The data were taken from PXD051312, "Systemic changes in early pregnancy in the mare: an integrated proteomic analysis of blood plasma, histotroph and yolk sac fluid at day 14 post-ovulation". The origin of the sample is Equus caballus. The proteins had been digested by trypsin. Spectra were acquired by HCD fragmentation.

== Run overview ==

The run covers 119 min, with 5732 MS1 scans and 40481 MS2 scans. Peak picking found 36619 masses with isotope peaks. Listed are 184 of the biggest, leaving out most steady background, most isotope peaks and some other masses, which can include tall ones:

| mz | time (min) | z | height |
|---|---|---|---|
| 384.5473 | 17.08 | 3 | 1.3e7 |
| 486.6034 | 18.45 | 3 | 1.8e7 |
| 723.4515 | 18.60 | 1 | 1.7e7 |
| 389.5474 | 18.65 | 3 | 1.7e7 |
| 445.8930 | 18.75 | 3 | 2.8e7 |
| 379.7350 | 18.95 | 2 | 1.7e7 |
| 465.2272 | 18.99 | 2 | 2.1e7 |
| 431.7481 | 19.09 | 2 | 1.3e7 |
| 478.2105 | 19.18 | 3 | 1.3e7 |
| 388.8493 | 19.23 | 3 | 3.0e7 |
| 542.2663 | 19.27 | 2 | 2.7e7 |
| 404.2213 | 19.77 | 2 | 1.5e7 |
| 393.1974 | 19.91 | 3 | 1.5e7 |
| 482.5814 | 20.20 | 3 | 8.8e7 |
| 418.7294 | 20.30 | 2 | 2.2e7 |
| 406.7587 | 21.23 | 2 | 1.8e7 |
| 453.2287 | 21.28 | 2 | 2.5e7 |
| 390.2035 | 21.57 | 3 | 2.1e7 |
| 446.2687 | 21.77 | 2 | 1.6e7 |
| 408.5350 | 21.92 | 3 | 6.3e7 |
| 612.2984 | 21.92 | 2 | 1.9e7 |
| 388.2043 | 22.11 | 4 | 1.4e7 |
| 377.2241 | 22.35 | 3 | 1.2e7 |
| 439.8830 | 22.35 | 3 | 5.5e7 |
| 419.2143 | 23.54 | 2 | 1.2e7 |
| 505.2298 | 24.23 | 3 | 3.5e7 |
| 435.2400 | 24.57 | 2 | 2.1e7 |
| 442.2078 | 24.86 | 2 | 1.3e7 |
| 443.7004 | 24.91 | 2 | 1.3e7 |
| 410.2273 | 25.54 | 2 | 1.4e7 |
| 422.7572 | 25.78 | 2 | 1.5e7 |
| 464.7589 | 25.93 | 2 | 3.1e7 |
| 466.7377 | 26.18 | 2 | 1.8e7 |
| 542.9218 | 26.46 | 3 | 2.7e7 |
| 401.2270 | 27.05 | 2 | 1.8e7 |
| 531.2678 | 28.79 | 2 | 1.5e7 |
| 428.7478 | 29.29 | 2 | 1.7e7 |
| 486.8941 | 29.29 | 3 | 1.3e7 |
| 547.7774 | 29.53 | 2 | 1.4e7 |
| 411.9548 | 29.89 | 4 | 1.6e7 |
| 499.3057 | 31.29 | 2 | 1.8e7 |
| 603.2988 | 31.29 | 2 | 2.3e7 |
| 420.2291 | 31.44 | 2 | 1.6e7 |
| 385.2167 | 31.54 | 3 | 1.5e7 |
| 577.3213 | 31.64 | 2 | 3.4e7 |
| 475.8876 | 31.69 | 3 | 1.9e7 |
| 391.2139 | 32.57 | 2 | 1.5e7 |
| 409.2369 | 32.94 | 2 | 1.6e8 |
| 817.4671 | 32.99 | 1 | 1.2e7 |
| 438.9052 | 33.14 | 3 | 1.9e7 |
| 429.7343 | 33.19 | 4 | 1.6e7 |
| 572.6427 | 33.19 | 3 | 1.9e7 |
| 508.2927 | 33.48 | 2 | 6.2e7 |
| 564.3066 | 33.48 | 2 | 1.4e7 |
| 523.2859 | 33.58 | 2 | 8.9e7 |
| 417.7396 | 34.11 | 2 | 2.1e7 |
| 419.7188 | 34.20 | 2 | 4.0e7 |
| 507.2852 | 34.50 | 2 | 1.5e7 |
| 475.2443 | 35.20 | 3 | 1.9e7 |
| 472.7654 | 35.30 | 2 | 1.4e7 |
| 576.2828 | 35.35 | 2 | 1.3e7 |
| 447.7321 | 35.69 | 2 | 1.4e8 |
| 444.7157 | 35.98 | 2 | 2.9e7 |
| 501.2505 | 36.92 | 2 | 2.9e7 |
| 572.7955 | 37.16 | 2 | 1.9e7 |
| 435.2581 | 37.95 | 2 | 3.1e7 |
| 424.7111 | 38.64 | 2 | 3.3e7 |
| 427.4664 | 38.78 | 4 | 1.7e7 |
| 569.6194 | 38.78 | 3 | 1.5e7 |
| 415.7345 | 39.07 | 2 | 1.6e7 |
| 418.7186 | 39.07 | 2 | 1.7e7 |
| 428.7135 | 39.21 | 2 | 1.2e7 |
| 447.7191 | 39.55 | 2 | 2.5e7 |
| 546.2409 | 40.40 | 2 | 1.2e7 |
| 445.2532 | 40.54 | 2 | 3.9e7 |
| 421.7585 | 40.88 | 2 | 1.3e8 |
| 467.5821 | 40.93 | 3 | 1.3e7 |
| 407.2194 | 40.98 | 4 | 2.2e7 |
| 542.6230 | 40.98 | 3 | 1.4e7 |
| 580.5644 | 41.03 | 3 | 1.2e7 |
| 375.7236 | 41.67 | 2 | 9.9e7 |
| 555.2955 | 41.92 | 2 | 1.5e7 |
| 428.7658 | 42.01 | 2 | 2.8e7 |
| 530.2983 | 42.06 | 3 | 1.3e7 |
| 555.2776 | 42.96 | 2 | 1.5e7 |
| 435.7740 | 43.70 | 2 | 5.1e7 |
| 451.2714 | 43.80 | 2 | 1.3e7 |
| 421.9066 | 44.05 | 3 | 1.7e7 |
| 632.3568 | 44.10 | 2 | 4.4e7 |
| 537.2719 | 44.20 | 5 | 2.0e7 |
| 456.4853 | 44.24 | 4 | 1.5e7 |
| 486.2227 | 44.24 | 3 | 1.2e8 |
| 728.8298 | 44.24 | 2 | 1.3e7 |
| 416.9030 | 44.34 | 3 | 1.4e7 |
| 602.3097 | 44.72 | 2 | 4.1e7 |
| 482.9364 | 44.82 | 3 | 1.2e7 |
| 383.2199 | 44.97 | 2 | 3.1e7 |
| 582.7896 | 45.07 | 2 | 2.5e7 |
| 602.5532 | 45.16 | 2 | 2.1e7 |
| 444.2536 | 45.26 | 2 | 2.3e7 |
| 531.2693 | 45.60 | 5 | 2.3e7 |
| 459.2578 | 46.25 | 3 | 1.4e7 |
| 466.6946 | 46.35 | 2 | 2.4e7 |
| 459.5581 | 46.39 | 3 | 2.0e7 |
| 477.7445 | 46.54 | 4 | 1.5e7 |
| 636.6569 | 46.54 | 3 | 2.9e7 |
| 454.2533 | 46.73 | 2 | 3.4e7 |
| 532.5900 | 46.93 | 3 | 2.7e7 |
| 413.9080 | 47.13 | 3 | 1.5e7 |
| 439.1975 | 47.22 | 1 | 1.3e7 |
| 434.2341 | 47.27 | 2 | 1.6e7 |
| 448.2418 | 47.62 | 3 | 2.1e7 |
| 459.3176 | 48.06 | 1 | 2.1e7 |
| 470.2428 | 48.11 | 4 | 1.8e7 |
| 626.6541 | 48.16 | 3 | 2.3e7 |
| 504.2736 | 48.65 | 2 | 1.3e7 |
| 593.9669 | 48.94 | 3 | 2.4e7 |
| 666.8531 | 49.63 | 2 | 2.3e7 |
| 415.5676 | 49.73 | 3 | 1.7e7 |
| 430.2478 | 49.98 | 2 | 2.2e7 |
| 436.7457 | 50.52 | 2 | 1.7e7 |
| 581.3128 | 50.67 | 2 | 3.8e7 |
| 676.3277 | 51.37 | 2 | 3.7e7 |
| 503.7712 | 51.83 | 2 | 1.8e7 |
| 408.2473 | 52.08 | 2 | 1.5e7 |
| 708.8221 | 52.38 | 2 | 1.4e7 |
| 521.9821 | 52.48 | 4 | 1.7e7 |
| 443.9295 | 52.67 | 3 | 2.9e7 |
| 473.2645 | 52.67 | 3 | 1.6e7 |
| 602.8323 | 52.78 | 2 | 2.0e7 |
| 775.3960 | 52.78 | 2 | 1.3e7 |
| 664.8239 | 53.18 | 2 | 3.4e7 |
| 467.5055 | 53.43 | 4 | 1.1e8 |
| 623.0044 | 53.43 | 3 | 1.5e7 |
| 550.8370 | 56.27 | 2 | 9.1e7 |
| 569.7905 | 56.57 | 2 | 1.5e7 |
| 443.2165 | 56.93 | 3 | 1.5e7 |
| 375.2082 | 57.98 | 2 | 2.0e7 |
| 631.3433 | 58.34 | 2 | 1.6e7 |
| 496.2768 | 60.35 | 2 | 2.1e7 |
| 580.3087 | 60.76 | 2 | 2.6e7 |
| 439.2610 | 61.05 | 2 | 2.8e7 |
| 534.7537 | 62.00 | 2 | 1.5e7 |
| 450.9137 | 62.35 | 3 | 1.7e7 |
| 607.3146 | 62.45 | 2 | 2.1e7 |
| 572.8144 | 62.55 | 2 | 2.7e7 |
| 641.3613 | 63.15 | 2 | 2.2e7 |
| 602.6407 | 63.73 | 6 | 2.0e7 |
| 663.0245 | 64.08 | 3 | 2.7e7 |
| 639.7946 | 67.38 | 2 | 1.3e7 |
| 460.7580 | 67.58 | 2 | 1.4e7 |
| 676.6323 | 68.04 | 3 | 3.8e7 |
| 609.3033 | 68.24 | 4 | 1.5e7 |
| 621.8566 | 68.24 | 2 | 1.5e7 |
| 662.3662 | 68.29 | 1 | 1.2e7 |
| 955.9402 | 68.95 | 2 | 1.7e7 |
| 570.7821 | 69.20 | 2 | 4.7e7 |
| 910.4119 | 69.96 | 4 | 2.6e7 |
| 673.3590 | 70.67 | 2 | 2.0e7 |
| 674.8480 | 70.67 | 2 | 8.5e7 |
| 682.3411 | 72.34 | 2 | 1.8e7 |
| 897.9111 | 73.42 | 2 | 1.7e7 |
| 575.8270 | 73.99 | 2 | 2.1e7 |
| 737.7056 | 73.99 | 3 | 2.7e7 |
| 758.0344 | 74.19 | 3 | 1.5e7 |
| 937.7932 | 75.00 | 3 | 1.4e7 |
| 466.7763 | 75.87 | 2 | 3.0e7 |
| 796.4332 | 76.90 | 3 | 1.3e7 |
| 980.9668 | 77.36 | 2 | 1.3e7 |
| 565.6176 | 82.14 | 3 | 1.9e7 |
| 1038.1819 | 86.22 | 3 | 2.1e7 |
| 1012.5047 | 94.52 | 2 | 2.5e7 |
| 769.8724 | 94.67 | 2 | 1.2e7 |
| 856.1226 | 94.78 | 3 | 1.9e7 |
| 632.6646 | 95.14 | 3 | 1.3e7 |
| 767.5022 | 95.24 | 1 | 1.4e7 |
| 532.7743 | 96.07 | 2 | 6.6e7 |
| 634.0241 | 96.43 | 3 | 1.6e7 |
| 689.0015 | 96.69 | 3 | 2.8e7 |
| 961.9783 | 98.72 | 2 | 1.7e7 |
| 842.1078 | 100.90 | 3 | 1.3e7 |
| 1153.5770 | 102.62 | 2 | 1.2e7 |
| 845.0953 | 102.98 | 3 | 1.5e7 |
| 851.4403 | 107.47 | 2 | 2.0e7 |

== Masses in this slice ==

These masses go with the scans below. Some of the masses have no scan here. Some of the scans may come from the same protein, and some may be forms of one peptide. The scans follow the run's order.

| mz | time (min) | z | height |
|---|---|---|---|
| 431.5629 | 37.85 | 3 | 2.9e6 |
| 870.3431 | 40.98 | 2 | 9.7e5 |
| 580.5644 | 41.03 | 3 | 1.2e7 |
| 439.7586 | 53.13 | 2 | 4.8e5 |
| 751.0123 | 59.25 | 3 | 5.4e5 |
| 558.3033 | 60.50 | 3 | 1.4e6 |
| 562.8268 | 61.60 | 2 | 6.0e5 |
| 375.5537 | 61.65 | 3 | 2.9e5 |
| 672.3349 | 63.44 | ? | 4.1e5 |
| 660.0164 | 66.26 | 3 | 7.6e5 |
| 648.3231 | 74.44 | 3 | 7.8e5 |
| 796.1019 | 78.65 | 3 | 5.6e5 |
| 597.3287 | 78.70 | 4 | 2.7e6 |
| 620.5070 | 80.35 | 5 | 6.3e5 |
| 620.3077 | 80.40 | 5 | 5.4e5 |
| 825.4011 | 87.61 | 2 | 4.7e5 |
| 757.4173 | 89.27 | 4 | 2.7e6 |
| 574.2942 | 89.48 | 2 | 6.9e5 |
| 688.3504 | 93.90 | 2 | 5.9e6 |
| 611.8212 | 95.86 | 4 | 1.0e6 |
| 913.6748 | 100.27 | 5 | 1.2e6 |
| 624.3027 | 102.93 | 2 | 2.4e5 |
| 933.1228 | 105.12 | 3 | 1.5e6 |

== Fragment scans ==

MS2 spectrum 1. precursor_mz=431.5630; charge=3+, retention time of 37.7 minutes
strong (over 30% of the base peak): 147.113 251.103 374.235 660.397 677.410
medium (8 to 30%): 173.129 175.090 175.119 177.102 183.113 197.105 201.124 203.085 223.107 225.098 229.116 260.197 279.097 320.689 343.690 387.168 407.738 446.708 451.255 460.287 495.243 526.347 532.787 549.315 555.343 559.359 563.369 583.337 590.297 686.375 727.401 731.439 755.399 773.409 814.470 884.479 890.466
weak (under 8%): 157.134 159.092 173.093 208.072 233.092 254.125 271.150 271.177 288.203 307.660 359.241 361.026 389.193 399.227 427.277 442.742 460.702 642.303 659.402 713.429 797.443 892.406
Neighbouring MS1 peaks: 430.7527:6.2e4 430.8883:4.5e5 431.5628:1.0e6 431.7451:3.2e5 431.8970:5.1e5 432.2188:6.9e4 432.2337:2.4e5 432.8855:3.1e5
Possible peptides:
  IDYSHNRFLK (firm, 99%)
Fragment matches:
147.113,y1
260.197,y2
563.369,y4
677.410,y5
814.470,y6
407.738,y6 2+
451.255,y7 2+
532.787,y8 2+
590.297,y9 2+
229.116,b2
797.443,y6-NH3
399.227,y6-NH3 2+
884.479,y7-NH3
442.742,y7-NH3 2+
201.124,a2
495.243,internal-SHNR

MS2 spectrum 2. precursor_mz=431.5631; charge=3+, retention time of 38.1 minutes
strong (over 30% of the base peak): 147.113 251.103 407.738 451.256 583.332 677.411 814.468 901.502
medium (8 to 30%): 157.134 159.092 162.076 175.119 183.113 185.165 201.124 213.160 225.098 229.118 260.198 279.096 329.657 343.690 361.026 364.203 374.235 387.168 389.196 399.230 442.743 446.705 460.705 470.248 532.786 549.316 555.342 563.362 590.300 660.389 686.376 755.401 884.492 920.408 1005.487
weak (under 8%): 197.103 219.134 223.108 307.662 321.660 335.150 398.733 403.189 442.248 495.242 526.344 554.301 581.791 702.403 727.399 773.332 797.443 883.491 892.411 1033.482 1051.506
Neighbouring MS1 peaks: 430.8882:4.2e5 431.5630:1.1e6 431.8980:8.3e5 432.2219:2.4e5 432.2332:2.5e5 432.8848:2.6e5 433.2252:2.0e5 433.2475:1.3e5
The same precursor as scan 1 and at about the same time. Recurring here: scan 1's y2, y4, y5, y6, y6 2+, y7 2+, y8 2+ and y9 2+.
Possible peptides:
  IDYSHNRFLK (firm, 99%)
Fragment matches:
147.113,y1
260.198,y2
563.362,y4
677.411,y5
814.468,y6
407.738,y6 2+
901.502,y7
451.256,y7 2+
532.786,y8 2+
590.300,y9 2+
229.118,b2
1033.482,b8
660.389,y5-NH3
797.443,y6-NH3
399.230,y6-NH3 2+
883.491,y7-H2O
442.248,y7-H2O 2+
442.743,y7-NH3 2+
581.791,y9-NH3 2+
201.124,a2
1005.487,a8
197.103,internal-SH-CO
223.108,internal-YS-CO
225.098,internal-SH
251.103,internal-YS
279.096,internal-DY
495.242,internal-SHNR

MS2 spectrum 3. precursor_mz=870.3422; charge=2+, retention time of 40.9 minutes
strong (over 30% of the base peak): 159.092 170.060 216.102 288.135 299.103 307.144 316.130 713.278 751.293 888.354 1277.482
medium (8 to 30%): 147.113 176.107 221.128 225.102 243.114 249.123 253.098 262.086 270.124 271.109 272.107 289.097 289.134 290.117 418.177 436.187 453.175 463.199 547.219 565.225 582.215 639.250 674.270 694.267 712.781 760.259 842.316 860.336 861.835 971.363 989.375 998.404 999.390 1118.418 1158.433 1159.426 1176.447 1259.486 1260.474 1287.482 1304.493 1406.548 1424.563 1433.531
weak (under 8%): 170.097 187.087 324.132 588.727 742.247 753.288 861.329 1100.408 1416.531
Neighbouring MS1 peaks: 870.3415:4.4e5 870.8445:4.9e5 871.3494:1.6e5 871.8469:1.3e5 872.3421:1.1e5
Possible peptides:
  WEFTC(cam)QHGEEEC(cam)K (firm, 99%)
Fragment matches:
147.113,y1
307.144,y2
436.187,y3
565.225,y4
694.267,y5
751.293,y6
888.354,y7
1176.447,y9
588.727,y9 2+
1277.482,y10
639.250,y10 2+
1424.563,y11
712.781,y11 2+
316.130,b2
463.199,b3
1304.493,b10
1433.531,b11
289.134,y2-H2O
290.117,y2-NH3
418.177,y3-H2O
547.219,y4-H2O
998.404,y8-H2O
999.390,y8-NH3
1159.426,y9-NH3
1259.486,y10-H2O
1260.474,y10-NH3
1406.548,y11-H2O
1158.433,b9-NH3
1287.482,b10-NH3
1416.531,b11-NH3
288.135,a2
861.329,precursor-H2O 2+
861.835,precursor-NH3 2+
221.128,internal-FT-CO
249.123,internal-FT
262.086,internal-TC(cam)
289.097,internal-C(cam)Q
324.132,internal-HGE
453.175,internal-HGEE
159.092,imm(W)
713.278,y11 2+ isotope

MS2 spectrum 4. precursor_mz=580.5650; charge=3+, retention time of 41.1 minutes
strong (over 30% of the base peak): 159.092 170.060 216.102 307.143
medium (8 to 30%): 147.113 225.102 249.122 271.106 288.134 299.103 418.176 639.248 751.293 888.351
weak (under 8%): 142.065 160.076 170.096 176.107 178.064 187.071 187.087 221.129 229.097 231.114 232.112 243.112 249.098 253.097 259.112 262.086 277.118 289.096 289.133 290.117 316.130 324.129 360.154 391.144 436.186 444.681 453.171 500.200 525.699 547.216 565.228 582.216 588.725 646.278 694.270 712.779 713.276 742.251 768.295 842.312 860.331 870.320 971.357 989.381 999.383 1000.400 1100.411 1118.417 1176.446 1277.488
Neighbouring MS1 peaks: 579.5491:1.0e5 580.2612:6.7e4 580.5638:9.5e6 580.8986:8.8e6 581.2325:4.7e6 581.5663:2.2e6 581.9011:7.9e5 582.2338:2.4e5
Same neutral mass as scan 3, in a different charge state and at about the same time. The peaks in common include that scan's y5, y6, y7, y9, y9 2+, y10, y10 2+ and y11 2+.
Possible peptides:
  WEFTC(cam)QHGEEEC(cam)K (firm, 99%)
Fragment matches:
147.113,y1
307.143,y2
436.186,y3
565.228,y4
694.270,y5
751.293,y6
888.351,y7
444.681,y7 2+
1176.446,y9
588.725,y9 2+
1277.488,y10
639.248,y10 2+
712.779,y11 2+
316.130,b2
289.133,y2-H2O
290.117,y2-NH3
418.176,y3-H2O
547.216,y4-H2O
999.383,y8-NH3
500.200,y8-NH3 2+
768.295,y12-H2O 2+
288.134,a2
187.071,internal-GE
221.129,internal-FT-CO
231.114,internal-FT-H2O
249.122,internal-FT
262.086,internal-TC(cam)
277.118,internal-EF
289.096,internal-C(cam)Q
324.129,internal-HGE
453.171,internal-HGEE
159.092,imm(W)
713.276,y11 2+ isotope

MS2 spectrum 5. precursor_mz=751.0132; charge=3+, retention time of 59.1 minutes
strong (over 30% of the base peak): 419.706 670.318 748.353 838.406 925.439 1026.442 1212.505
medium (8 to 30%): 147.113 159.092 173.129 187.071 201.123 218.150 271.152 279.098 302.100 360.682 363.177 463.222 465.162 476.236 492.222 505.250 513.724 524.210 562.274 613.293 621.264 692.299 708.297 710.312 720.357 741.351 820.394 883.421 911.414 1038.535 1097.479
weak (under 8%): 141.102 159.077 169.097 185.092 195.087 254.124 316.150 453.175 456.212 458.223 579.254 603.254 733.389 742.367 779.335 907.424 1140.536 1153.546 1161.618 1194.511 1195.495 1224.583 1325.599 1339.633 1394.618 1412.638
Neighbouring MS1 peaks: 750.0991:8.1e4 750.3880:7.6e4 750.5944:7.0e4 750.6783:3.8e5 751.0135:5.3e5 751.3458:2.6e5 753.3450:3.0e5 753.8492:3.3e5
Possible peptides: unidentified

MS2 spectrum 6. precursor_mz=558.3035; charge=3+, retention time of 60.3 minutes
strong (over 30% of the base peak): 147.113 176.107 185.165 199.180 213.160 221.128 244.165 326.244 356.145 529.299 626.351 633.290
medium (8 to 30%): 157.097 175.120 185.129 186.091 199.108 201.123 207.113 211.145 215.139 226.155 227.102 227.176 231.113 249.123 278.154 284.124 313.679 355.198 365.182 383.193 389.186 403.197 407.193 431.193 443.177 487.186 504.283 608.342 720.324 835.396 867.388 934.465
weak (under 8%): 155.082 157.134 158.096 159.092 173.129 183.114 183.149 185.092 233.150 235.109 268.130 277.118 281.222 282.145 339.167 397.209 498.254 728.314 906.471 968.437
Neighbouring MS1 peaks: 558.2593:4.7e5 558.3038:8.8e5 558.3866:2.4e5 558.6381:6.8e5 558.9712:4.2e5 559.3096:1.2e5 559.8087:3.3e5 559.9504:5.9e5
Possible peptides:
  FEKVPEGFIPPSTPK (firm, 99%)
Fragment matches:
147.113,y1
244.165,y2
529.299,y5
626.351,y6
313.679,y6 2+
277.118,b2
504.283,b4
934.465,b8
226.155,y2-H2O
608.342,y6-H2O
249.123,a2
906.471,a8
282.145,internal-PPS
284.124,internal-PEG
383.193,internal-VPEG
431.193,internal-PEGF

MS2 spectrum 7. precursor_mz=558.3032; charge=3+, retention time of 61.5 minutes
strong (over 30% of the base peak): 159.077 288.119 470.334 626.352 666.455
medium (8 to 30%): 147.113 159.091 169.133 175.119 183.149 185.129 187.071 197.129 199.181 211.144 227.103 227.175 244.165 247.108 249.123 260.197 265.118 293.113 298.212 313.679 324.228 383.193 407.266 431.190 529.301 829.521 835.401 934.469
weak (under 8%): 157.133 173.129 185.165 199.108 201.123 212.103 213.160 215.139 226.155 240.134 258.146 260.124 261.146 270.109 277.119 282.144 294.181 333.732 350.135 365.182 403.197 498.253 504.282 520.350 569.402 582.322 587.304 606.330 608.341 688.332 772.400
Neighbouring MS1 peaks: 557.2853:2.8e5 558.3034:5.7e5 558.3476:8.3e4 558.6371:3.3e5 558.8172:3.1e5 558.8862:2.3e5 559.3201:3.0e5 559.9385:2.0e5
The same precursor as scan 6. The peaks in common include scan 6's b2, b4, b8, y1, y2, y5, y6 and y6 2+.
Possible peptides:
  FEKVPEGFIPPSTPK (firm, 99%)
Fragment matches:
147.113,y1
244.165,y2
529.301,y5
626.352,y6
313.679,y6 2+
277.119,b2
504.282,b4
934.469,b8
226.155,y2-H2O
608.341,y6-H2O
249.123,a2
282.144,internal-PPS
383.193,internal-VPEG
431.190,internal-PEGF

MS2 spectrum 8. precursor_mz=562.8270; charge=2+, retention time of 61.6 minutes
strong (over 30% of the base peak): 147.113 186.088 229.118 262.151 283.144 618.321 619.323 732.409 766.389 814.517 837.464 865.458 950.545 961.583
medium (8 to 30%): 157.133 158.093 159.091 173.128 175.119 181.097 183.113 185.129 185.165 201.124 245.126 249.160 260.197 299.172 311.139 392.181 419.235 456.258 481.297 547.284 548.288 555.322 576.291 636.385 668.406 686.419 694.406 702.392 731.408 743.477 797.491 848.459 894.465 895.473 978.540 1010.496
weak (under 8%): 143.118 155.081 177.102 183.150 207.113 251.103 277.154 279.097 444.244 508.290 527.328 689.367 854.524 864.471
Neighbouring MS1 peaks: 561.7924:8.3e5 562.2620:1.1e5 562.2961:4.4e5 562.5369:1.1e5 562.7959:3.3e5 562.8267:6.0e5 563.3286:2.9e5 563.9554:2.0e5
Possible peptides:
  YFALRDVIK (firm, 99%)
Fragment matches:
147.113,y1
260.197,y2
743.477,y6
814.517,y7
961.583,y8
481.297,y8 2+
311.139,b2
766.389,b6
865.458,b7
978.540,b8
797.491,y7-NH3
283.144,a2
837.464,a7
950.545,a8
456.258,internal-ALRD
Further peaks fit a co-eluting peptide: IDYIAGLDSR (2+), giving y1 175.119, b2 229.118, y2 262.151, b3 392.181, y5 547.284, y6 618.321, y7 731.408, y8 894.465

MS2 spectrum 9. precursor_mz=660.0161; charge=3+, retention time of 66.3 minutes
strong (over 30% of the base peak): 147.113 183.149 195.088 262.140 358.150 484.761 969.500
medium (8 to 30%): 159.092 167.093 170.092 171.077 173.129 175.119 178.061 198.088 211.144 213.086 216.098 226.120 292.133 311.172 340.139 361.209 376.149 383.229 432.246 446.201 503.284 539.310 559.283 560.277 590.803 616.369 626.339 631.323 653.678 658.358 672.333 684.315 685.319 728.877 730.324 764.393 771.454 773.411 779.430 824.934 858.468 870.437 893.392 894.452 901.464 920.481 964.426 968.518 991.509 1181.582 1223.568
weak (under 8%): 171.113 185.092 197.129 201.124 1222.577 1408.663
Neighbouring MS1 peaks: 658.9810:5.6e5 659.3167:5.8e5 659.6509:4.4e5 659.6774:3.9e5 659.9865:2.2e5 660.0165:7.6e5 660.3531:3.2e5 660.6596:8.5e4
Possible peptides:
  QSIVLRSSDPDYLAAVDK at M+1 (firm, 99%)
Fragment matches:
147.113,y1
262.140,y2
361.209,y3
432.246,y4
503.284,y5
616.369,y6
779.430,y7
894.452,y8
991.509,y9
824.934,y15 2+
216.098,b2
198.088,b2-H2O
311.172,b3-H2O
968.518,b9-H2O
969.500,b9-NH3
484.761,b9-H2O 2+
1181.582,b11-NH3
590.803,b11-H2O 2+
672.333,b12-H2O 2+
728.877,b13-H2O 2+
764.393,b14-H2O 2+
653.678,precursor-H2O 3+
171.113,internal-AV
173.129,internal-SI-CO
185.092,internal-DP-CO
201.124,internal-SI
213.086,internal-DP
376.149,internal-PDY
446.201,internal-RSSD

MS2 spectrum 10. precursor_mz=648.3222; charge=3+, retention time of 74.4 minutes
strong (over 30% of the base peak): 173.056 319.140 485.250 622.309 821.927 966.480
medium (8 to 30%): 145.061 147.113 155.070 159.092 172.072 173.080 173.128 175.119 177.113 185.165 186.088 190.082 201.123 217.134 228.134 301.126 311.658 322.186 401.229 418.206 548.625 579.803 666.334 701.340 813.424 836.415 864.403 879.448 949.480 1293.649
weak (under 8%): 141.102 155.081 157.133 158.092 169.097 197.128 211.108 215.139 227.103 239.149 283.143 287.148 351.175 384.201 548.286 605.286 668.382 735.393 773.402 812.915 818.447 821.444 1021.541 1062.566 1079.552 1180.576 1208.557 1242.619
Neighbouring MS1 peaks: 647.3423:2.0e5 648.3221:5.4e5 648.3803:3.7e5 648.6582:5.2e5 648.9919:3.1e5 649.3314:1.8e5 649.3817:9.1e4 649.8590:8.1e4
Possible peptides:
  DGQPFRYISGSIHYFR (firm, 99%)
Fragment matches:
175.119,y1
322.186,y2
485.250,y3
622.309,y4
311.658,y4 2+
735.393,y5
879.448,y7
966.480,y8
1242.619,y10
773.402,y12 2+
821.927,y13 2+
548.286,y13 3+
173.056,b2
701.340,b6
351.175,b6 2+
864.403,b7
158.092,y1-NH3
605.286,y4-NH3
812.915,y13-H2O 2+
145.061,a2
173.128,internal-IS-CO
186.088,internal-GQ
201.123,internal-IS
401.229,internal-PFR
548.625,y13 3+ isotope

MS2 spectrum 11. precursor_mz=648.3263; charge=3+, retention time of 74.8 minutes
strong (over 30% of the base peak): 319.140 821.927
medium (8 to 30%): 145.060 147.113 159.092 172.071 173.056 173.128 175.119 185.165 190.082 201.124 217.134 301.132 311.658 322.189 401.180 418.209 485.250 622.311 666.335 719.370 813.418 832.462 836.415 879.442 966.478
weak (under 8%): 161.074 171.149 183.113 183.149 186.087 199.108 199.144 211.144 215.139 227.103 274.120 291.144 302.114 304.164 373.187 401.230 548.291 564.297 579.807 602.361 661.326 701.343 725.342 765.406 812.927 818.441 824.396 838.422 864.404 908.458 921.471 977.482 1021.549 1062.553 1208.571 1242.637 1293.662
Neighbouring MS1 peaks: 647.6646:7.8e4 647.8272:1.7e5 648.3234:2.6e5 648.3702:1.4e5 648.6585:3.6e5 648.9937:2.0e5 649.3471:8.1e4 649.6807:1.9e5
The same precursor as scan 10 and at about the same time. Recurring here: scan 10's y3, y4, y4 2+, y7, y8, y10, y13 2+ and y13 3+.
Possible peptides:
  DGQPFRYISGSIHYFR (firm, 99%)
Fragment matches:
175.119,y1
322.189,y2
485.250,y3
622.311,y4
311.658,y4 2+
879.442,y7
966.478,y8
1242.637,y10
821.927,y13 2+
548.291,y13 3+
173.056,b2
701.343,b6
864.404,b7
977.482,b8
1208.571,b11
661.326,b12 2+
812.927,y13-H2O 2+
813.418,y13-NH3 2+
145.060,a2
173.128,internal-IS-CO
183.113,internal-IS-H2O
186.087,internal-GQ
201.124,internal-IS
301.132,internal-HY
373.187,internal-QPF
401.230,internal-PFR
564.297,internal-PFRY

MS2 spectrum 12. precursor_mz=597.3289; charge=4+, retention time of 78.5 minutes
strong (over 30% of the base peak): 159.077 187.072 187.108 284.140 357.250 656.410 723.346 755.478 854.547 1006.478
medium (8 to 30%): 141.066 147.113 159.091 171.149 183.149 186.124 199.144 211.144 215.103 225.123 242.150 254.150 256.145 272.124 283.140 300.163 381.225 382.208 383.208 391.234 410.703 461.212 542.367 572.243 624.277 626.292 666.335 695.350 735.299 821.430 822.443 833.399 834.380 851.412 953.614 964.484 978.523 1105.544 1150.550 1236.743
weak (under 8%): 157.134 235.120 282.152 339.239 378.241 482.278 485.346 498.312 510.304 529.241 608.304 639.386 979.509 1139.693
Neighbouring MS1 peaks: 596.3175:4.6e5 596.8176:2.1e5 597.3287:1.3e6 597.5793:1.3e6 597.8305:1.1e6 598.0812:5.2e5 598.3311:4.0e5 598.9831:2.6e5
Possible peptides:
  DALQPPHEYVPWVVVNGKPLK (firm, 99%)
Fragment matches:
147.113,y1
357.250,y3
485.346,y4
542.367,y5
656.410,y6
755.478,y7
378.241,y7 2+
854.547,y8
953.614,y9
1139.693,y10
1236.743,y11
187.072,b2
1150.550,b10
339.239,y3-H2O
639.386,y6-NH3
159.077,a2
383.208,internal-VPW
461.212,internal-PPHE
482.278,internal-VPWV
529.241,internal-HEYV
624.277,internal-PPHEY
626.292,internal-PHEYV
723.346,internal-PPHEYV
159.091,imm(W)

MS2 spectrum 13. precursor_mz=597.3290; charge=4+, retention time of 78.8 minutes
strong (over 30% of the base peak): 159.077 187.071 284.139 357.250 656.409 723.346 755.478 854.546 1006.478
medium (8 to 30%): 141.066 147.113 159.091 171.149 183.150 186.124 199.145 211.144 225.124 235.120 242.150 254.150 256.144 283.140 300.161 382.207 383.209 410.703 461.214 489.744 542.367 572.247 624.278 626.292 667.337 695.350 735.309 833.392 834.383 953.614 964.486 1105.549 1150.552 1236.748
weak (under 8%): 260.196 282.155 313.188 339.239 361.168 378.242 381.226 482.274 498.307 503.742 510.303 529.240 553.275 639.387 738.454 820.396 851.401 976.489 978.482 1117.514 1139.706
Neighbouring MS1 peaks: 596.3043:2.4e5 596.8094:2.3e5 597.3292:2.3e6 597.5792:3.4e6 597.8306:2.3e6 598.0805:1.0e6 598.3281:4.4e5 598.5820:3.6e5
Same precursor as scan 12 and at about the same time. Shared peaks include that scan's y3, y5, y6, y7, y7 2+, y8, y9 and y11.
Possible peptides:
  DALQPPHEYVPWVVVNGKPLK (firm, 99%)
Fragment matches:
147.113,y1
260.196,y2
357.250,y3
542.367,y5
656.409,y6
755.478,y7
378.242,y7 2+
854.546,y8
953.614,y9
1236.748,y11
187.071,b2
1150.552,b10
339.239,y3-H2O
639.387,y6-NH3
738.454,y7-NH3
159.077,a2
171.149,internal-VV-CO
183.150,internal-PL-CO
186.124,internal-GK
199.145,internal-VV
211.144,internal-PL
235.120,internal-PH
242.150,internal-LQ
256.144,internal-PW-CO
284.139,internal-PW
313.188,internal-ALQ
383.209,internal-VPW
461.214,internal-PPHE
482.274,internal-VPWV
529.240,internal-HEYV
624.278,internal-PPHEY
626.292,internal-PHEYV
723.346,internal-PPHEYV
159.091,imm(W)

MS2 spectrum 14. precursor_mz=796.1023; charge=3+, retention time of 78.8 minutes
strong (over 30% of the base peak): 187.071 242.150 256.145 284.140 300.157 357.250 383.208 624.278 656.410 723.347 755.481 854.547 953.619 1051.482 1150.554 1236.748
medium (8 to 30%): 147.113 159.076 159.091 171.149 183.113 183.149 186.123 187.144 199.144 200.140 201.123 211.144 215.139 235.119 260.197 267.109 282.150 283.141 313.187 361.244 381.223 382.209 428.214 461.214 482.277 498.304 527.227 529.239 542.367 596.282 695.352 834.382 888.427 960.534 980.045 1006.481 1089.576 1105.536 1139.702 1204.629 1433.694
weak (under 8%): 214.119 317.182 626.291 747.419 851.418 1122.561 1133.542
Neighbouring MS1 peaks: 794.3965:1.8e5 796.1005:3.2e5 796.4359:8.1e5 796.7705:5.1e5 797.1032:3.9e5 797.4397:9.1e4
The same neutral mass as scan 12, at another charge and at about the same time. Shared peaks include scan 12's y3, y5, y6, y7, y8, y9, y10 and y11.
Possible peptides:
  DALQPPHEYVPWVVVNGKPLK (firm, 99%)
Fragment matches:
147.113,y1
260.197,y2
357.250,y3
542.367,y5
656.410,y6
755.481,y7
854.547,y8
953.619,y9
1139.702,y10
1236.748,y11
980.045,y17 2+
187.071,b2
300.157,b3
428.214,b4
888.427,b8
1051.482,b9
1150.554,b10
1433.694,b12
159.076,a2
1122.561,a10
171.149,internal-VV-CO
183.149,internal-PL-CO
186.123,internal-GK
199.144,internal-VV
211.144,internal-PL
214.119,internal-VN
235.119,internal-PH
242.150,internal-LQ
256.145,internal-PW-CO
267.109,internal-HE
284.140,internal-PW
313.187,internal-ALQ
383.208,internal-VPW
461.214,internal-PPHE
482.277,internal-VPWV
527.227,internal-PHEY
529.239,internal-HEYV
624.278,internal-PPHEY
626.291,internal-PHEYV
723.347,internal-PPHEYV
159.091,imm(W)

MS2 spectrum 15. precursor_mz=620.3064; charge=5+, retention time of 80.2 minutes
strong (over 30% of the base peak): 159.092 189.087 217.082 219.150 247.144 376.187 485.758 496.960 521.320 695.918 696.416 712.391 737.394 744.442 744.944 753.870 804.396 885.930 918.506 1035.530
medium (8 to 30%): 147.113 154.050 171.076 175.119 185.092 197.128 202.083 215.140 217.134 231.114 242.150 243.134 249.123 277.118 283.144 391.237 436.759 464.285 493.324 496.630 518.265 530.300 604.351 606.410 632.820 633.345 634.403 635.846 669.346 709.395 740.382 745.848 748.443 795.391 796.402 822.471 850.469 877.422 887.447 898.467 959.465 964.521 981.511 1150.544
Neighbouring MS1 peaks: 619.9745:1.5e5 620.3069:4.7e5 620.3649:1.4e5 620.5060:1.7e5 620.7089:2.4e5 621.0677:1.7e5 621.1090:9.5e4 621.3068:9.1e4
Possible peptides:
  SEPRGPLINSEFYTGWLDHWGQRHSK (firm, 99%)
Fragment matches:
147.113,y1
712.391,y6
898.467,y7
1035.530,y8
518.265,y8 2+
1150.544,y9
753.870,y12 2+
804.396,y13 2+
885.930,y14 2+
959.465,y15 2+
217.082,b2
737.394,b7
850.469,b8
964.521,b9
796.402,b14 2+
795.391,y13-H2O 2+
877.422,y14-NH3 2+
189.087,a2
709.395,a7
521.320,internal-PRGPL
634.403,internal-PRGPLI
159.092,imm(W)

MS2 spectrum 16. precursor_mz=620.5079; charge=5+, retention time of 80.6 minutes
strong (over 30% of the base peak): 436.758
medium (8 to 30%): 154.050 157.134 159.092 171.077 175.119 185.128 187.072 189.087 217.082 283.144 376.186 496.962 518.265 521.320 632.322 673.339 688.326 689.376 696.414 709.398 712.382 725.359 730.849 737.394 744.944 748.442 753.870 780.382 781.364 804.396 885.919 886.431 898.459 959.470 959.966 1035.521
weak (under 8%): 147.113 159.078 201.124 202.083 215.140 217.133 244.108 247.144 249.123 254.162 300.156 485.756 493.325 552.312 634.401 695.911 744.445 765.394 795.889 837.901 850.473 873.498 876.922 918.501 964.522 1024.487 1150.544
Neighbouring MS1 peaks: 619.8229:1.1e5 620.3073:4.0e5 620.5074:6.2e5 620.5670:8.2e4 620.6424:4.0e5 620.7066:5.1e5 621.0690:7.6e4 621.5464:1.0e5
Possible peptides:
  SEPRGPLINSEFYTGWLDHWGQRHSK at M+1 (firm, 99%)
Fragment matches:
147.113,y1
712.382,y6
898.459,y7
300.156,y7 3+
1035.521,y8
518.265,y8 2+
1150.544,y9
632.322,y10 2+
725.359,y11 2+
753.870,y12 2+
804.396,y13 2+
885.919,y14 2+
959.470,y15 2+
217.082,b2
737.394,b7
850.473,b8
964.522,b9
795.889,y13-NH3 2+
876.922,y14-H2O 2+
189.087,a2
709.398,a7
521.320,internal-PRGPL
634.401,internal-PRGPLI
159.092,imm(W)
959.966,y15 2+ isotope

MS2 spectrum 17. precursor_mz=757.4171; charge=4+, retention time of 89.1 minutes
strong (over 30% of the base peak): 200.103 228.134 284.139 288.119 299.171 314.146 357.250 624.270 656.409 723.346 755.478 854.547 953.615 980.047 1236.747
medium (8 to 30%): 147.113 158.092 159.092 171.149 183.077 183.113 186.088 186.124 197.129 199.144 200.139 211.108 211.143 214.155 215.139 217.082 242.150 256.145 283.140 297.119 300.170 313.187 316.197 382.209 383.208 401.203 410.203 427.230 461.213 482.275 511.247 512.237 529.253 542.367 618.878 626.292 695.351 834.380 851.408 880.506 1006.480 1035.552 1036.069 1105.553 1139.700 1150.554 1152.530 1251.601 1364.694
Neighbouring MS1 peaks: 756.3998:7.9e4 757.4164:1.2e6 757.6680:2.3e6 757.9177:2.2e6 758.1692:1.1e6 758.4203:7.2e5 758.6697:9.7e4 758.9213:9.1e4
Compared with scan 13, the neutral mass is about 640.35 Da heavier. The peaks in common include scan 13's y1, y3, y5, y6, y7, y8, y9 and y11.
Possible peptides:
  INAQLTDALQPPHEYVPWVVVNGKPLK (firm, 99%)
Fragment matches:
147.113,y1
357.250,y3
542.367,y5
656.409,y6
755.478,y7
854.547,y8
953.615,y9
1139.700,y10
1236.747,y11
618.878,y11 2+
980.047,y17 2+
228.134,b2
299.171,b3
427.230,b4
211.108,b2-NH3
410.203,b4-NH3
200.139,a2
158.092,internal-NA-CO
171.149,internal-VV-CO
186.088,internal-NA
186.124,internal-GK
197.129,internal-VP
199.144,internal-VV
200.103,internal-AQ
211.143,internal-PL
214.155,internal-QL-CO
215.139,internal-LT
217.082,internal-TD
242.150,internal-QL
256.145,internal-PW-CO
284.139,internal-PW
288.119,internal-TDA
313.187,internal-AQL
314.146,internal-NAQ
383.208,internal-VPW
401.203,internal-LTDA
461.213,internal-PPHE
482.275,internal-VPWV
626.292,internal-PHEYV
723.346,internal-PPHEYV
159.092,imm(W)

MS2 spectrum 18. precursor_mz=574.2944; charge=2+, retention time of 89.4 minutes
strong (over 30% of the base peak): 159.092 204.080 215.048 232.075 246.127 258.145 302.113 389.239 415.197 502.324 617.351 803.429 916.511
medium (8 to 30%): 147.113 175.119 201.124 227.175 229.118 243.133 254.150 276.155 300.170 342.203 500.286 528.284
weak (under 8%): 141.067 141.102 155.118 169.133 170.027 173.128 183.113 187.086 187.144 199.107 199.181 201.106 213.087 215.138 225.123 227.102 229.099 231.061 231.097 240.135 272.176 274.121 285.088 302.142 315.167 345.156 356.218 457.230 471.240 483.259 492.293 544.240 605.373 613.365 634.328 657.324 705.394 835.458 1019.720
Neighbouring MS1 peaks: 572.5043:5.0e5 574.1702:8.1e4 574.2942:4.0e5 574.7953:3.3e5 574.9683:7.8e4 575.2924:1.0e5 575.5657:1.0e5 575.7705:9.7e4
Possible peptides:
  AC(cam)LWDLLEK (firm, 99%)
Fragment matches:
147.113,y1
276.155,y2
389.239,y3
502.324,y4
617.351,y5
803.429,y6
916.511,y7
232.075,b2
345.156,b3
258.145,y2-H2O
300.170,y5-H2O 2+
204.080,a2
199.181,internal-LL-CO
201.124,internal-DL-CO
215.138,internal-LE-CO
225.123,internal-LE-H2O
227.175,internal-LL
229.118,internal-DL
243.133,internal-LE
246.127,internal-C(cam)L-CO
274.121,internal-C(cam)L
302.113,internal-WD
342.203,internal-DLL
356.218,internal-LLE
415.197,internal-LWD
528.284,internal-LWDL
159.092,imm(W)

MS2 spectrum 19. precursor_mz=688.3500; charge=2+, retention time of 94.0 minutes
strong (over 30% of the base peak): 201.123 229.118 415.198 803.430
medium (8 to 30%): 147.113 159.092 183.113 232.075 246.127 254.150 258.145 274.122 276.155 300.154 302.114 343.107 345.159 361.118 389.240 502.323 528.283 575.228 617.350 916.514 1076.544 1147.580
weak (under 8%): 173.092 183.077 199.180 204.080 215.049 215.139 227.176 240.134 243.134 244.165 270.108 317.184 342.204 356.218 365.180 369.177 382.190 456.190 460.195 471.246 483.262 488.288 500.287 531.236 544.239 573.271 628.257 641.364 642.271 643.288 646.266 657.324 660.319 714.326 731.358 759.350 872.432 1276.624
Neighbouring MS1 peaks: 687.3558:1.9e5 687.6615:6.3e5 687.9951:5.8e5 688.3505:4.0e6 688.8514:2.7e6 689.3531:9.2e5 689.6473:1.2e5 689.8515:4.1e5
Relative to scan 18, this peptide measures about 228.11 Da heavier. Shared peaks include scan 18's y1, y2, y3, y4, y5, y6 and y7. Shifted by that mass: scan 18's b3 to 573.271 (b5 here).
Possible peptides:
  VEAC(cam)LWDLLEK (firm, 99%)
Fragment matches:
147.113,y1
276.155,y2
389.240,y3
502.323,y4
617.350,y5
803.430,y6
916.514,y7
1076.544,y8
1147.580,y9
1276.624,y10
229.118,b2
300.154,b3
573.271,b5
759.350,b6
258.145,y2-H2O
201.123,a2
731.358,a6
199.180,internal-LL-CO
204.080,internal-AC(cam)-CO
215.139,internal-LE-CO
227.176,internal-LL
232.075,internal-AC(cam)
243.134,internal-LE
246.127,internal-C(cam)L-CO
274.122,internal-C(cam)L
302.114,internal-WD
342.204,internal-DLL
343.107,internal-EAC(cam)-H2O
345.159,internal-AC(cam)L
356.218,internal-LLE
361.118,internal-EAC(cam)
415.198,internal-LWD
471.246,internal-DLLE
528.283,internal-LWDL
531.236,internal-AC(cam)LW
575.228,internal-C(cam)LWD
159.092,imm(W)

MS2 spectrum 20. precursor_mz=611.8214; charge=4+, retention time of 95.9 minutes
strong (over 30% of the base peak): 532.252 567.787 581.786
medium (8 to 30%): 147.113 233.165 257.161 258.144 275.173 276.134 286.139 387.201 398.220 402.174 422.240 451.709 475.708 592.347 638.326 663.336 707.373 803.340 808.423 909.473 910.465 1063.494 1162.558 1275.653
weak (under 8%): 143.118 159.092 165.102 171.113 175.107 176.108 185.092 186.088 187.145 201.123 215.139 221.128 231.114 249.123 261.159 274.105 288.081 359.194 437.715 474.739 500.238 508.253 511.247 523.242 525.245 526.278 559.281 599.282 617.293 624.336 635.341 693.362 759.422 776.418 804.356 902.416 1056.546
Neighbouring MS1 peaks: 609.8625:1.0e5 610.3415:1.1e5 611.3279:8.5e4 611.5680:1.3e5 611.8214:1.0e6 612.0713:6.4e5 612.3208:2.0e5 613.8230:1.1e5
Possible peptides:
  LFHQHLGDDVLLFTTDGIFQK (firm, 99%)
Fragment matches:
147.113,y1
275.173,y2
422.240,y3
592.347,y5
707.373,y6
808.423,y7
909.473,y8
1056.546,y9
261.159,b2
398.220,b3
526.278,b4
663.336,b5
776.418,b6
474.739,b8 2+
1063.494,b9
532.252,b9 2+
1162.558,b10
581.786,b10 2+
1275.653,b11
638.326,b11 2+
257.161,y2-H2O
258.144,y2-NH3
523.242,b9-H2O 2+
233.165,a2
635.341,a5
143.118,internal-LG-CO
171.113,internal-LG
221.128,internal-FT-CO
231.114,internal-FT-H2O
249.123,internal-FT
274.105,internal-TDG
276.134,internal-FQ
286.139,internal-LGD
288.081,internal-GDD

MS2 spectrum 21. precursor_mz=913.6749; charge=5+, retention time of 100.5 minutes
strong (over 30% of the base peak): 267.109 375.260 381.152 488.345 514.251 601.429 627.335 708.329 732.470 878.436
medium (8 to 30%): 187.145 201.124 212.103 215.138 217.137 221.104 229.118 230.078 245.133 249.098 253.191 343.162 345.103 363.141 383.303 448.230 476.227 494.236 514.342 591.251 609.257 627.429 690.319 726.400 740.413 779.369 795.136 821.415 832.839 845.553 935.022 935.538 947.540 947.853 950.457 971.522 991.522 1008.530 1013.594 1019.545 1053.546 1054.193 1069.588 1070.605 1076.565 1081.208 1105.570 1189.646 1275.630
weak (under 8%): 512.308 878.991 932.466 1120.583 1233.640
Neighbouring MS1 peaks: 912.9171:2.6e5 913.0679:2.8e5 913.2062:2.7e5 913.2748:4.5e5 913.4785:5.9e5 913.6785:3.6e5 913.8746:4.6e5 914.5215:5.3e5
Possible peptides: unknown

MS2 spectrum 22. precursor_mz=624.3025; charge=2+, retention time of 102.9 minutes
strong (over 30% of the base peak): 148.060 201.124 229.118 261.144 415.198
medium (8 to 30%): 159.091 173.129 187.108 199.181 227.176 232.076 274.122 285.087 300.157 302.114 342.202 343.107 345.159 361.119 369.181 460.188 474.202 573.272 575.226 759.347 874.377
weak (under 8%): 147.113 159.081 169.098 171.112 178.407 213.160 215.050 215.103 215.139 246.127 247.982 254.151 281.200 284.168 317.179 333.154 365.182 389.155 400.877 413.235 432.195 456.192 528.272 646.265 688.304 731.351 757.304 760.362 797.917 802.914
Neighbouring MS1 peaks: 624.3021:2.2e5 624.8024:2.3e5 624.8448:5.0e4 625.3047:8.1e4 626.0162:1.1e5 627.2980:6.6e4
Compared with scan 19, this peptide measures about 128.10 Da lighter. The peaks in common include that scan's b2, b3, b5 and b6. Shifted by that mass: that scan's y2 to 148.060 (y1 here), y3 to 261.144 (y2 here).
Possible peptides:
  VEAC(cam)LWDLLE (firm, 99%)
Fragment matches:
148.060,y1
261.144,y2
229.118,b2
300.157,b3
460.188,b4
573.272,b5
759.347,b6
874.377,b7
201.124,a2
432.195,a4
731.351,a6
199.181,internal-LL-CO
227.176,internal-LL
232.076,internal-AC(cam)
246.127,internal-C(cam)L-CO
274.122,internal-C(cam)L
302.114,internal-WD
342.202,internal-DLL
343.107,internal-EAC(cam)-H2O
345.159,internal-AC(cam)L
361.119,internal-EAC(cam)
415.198,internal-LWD
474.202,internal-EAC(cam)L
575.226,internal-C(cam)LWD
159.091,imm(W)

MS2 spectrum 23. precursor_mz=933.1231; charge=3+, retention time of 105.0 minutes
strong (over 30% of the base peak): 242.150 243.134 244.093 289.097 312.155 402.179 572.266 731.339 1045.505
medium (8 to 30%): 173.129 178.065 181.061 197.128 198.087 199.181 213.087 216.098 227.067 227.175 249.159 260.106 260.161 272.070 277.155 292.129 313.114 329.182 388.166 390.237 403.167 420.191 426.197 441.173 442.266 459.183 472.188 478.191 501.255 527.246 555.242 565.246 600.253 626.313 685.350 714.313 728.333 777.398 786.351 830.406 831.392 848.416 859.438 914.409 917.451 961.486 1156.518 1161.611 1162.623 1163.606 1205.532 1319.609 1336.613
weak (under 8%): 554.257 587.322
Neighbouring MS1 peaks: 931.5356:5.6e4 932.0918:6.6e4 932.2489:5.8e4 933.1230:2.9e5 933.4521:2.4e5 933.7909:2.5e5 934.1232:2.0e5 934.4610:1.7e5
Possible peptides:
  DQSQLLYLVC(cam)QLYQGEKPDVC(cam)QL (firm, 99%)
Fragment matches:
260.161,y2
420.191,y3
731.339,y6
859.438,y7
1045.505,y9
1336.613,y11
244.093,b2
459.183,b4
572.266,b5
685.350,b6
848.416,b7
242.150,y2-H2O
243.134,y2-NH3
402.179,y3-H2O
403.167,y3-NH3
714.313,y6-NH3
1156.518,y10-NH3
227.067,b2-NH3
313.114,b3-H2O
441.173,b4-H2O
554.257,b5-H2O
555.242,b5-NH3
830.406,b7-H2O
831.392,b7-NH3
216.098,a2
199.181,internal-LL-CO
213.087,internal-PD
227.175,internal-LL
249.159,internal-LY-CO
260.106,internal-VC(cam)
277.155,internal-LY
289.097,internal-C(cam)Q
292.129,internal-YQ
312.155,internal-PDV
329.182,internal-SQL
388.166,internal-VC(cam)Q
390.237,internal-LLY
442.266,internal-SQLL
472.188,internal-PDVC(cam)
478.191,internal-YQGE
565.246,internal-C(cam)QLY

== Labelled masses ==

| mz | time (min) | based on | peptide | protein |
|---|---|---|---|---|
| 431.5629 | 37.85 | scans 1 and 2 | IDYSHNRFLK | GLB1 |
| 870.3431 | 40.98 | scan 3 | WEFTC(cam)QHGEEEC(cam)K | IFI30 |
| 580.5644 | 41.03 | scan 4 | WEFTC(cam)QHGEEEC(cam)K | IFI30 |
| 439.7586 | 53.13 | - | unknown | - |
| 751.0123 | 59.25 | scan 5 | unknown | - |
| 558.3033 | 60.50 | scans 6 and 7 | FEKVPEGFIPPSTPK | GLB1 |
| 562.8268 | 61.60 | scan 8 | YFALRDVIK | GLB1 |
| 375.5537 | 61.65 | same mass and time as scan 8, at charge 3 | YFALRDVIK | GLB1 |
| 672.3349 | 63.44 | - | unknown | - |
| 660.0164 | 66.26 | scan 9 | QSIVLRSSDPDYLAAVDK at M+1 | GLB1 |
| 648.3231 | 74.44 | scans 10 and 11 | DGQPFRYISGSIHYFR | GLB1 |
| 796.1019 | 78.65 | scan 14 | DALQPPHEYVPWVVVNGKPLK | IFI30 |
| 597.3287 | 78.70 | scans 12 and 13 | DALQPPHEYVPWVVVNGKPLK | IFI30 |
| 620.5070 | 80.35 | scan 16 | SEPRGPLINSEFYTGWLDHWGQRHSK at M+1 | GLB1 |
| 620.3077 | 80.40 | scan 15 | SEPRGPLINSEFYTGWLDHWGQRHSK | GLB1 |
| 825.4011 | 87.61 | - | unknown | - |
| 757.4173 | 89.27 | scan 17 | INAQLTDALQPPHEYVPWVVVNGKPLK | IFI30 |
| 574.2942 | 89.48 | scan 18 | AC(cam)LWDLLEK | IFI30 |
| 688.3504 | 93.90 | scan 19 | VEAC(cam)LWDLLEK | IFI30 |
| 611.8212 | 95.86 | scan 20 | LFHQHLGDDVLLFTTDGIFQK | GLB1 |
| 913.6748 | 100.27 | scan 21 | unknown | - |
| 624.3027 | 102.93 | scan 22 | VEAC(cam)LWDLLE | IFI30 |
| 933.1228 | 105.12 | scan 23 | DQSQLLYLVC(cam)QLYQGEKPDVC(cam)QL | IFI30 |

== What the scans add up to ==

- Scans 1, 2, 6, 7, 8, 9, 10, 11, 15, 16 and 20: 7 peptides of Beta-galactosidase (GLB1, A0A3Q2ID54). These scans cover residues 33-58, 142-159, 205-225, 257-282, 346-354 and 369-383 of its 674 residues.
- Scans 3, 4, 12, 13, 14, 17, 18, 19, 22 and 23: 7 peptides of Gamma-interferon-inducible lysosomal thiol reductase (IFI30, F7BN14). These scans cover residues 109-121, 125-135 and 186-235 of its 246 residues.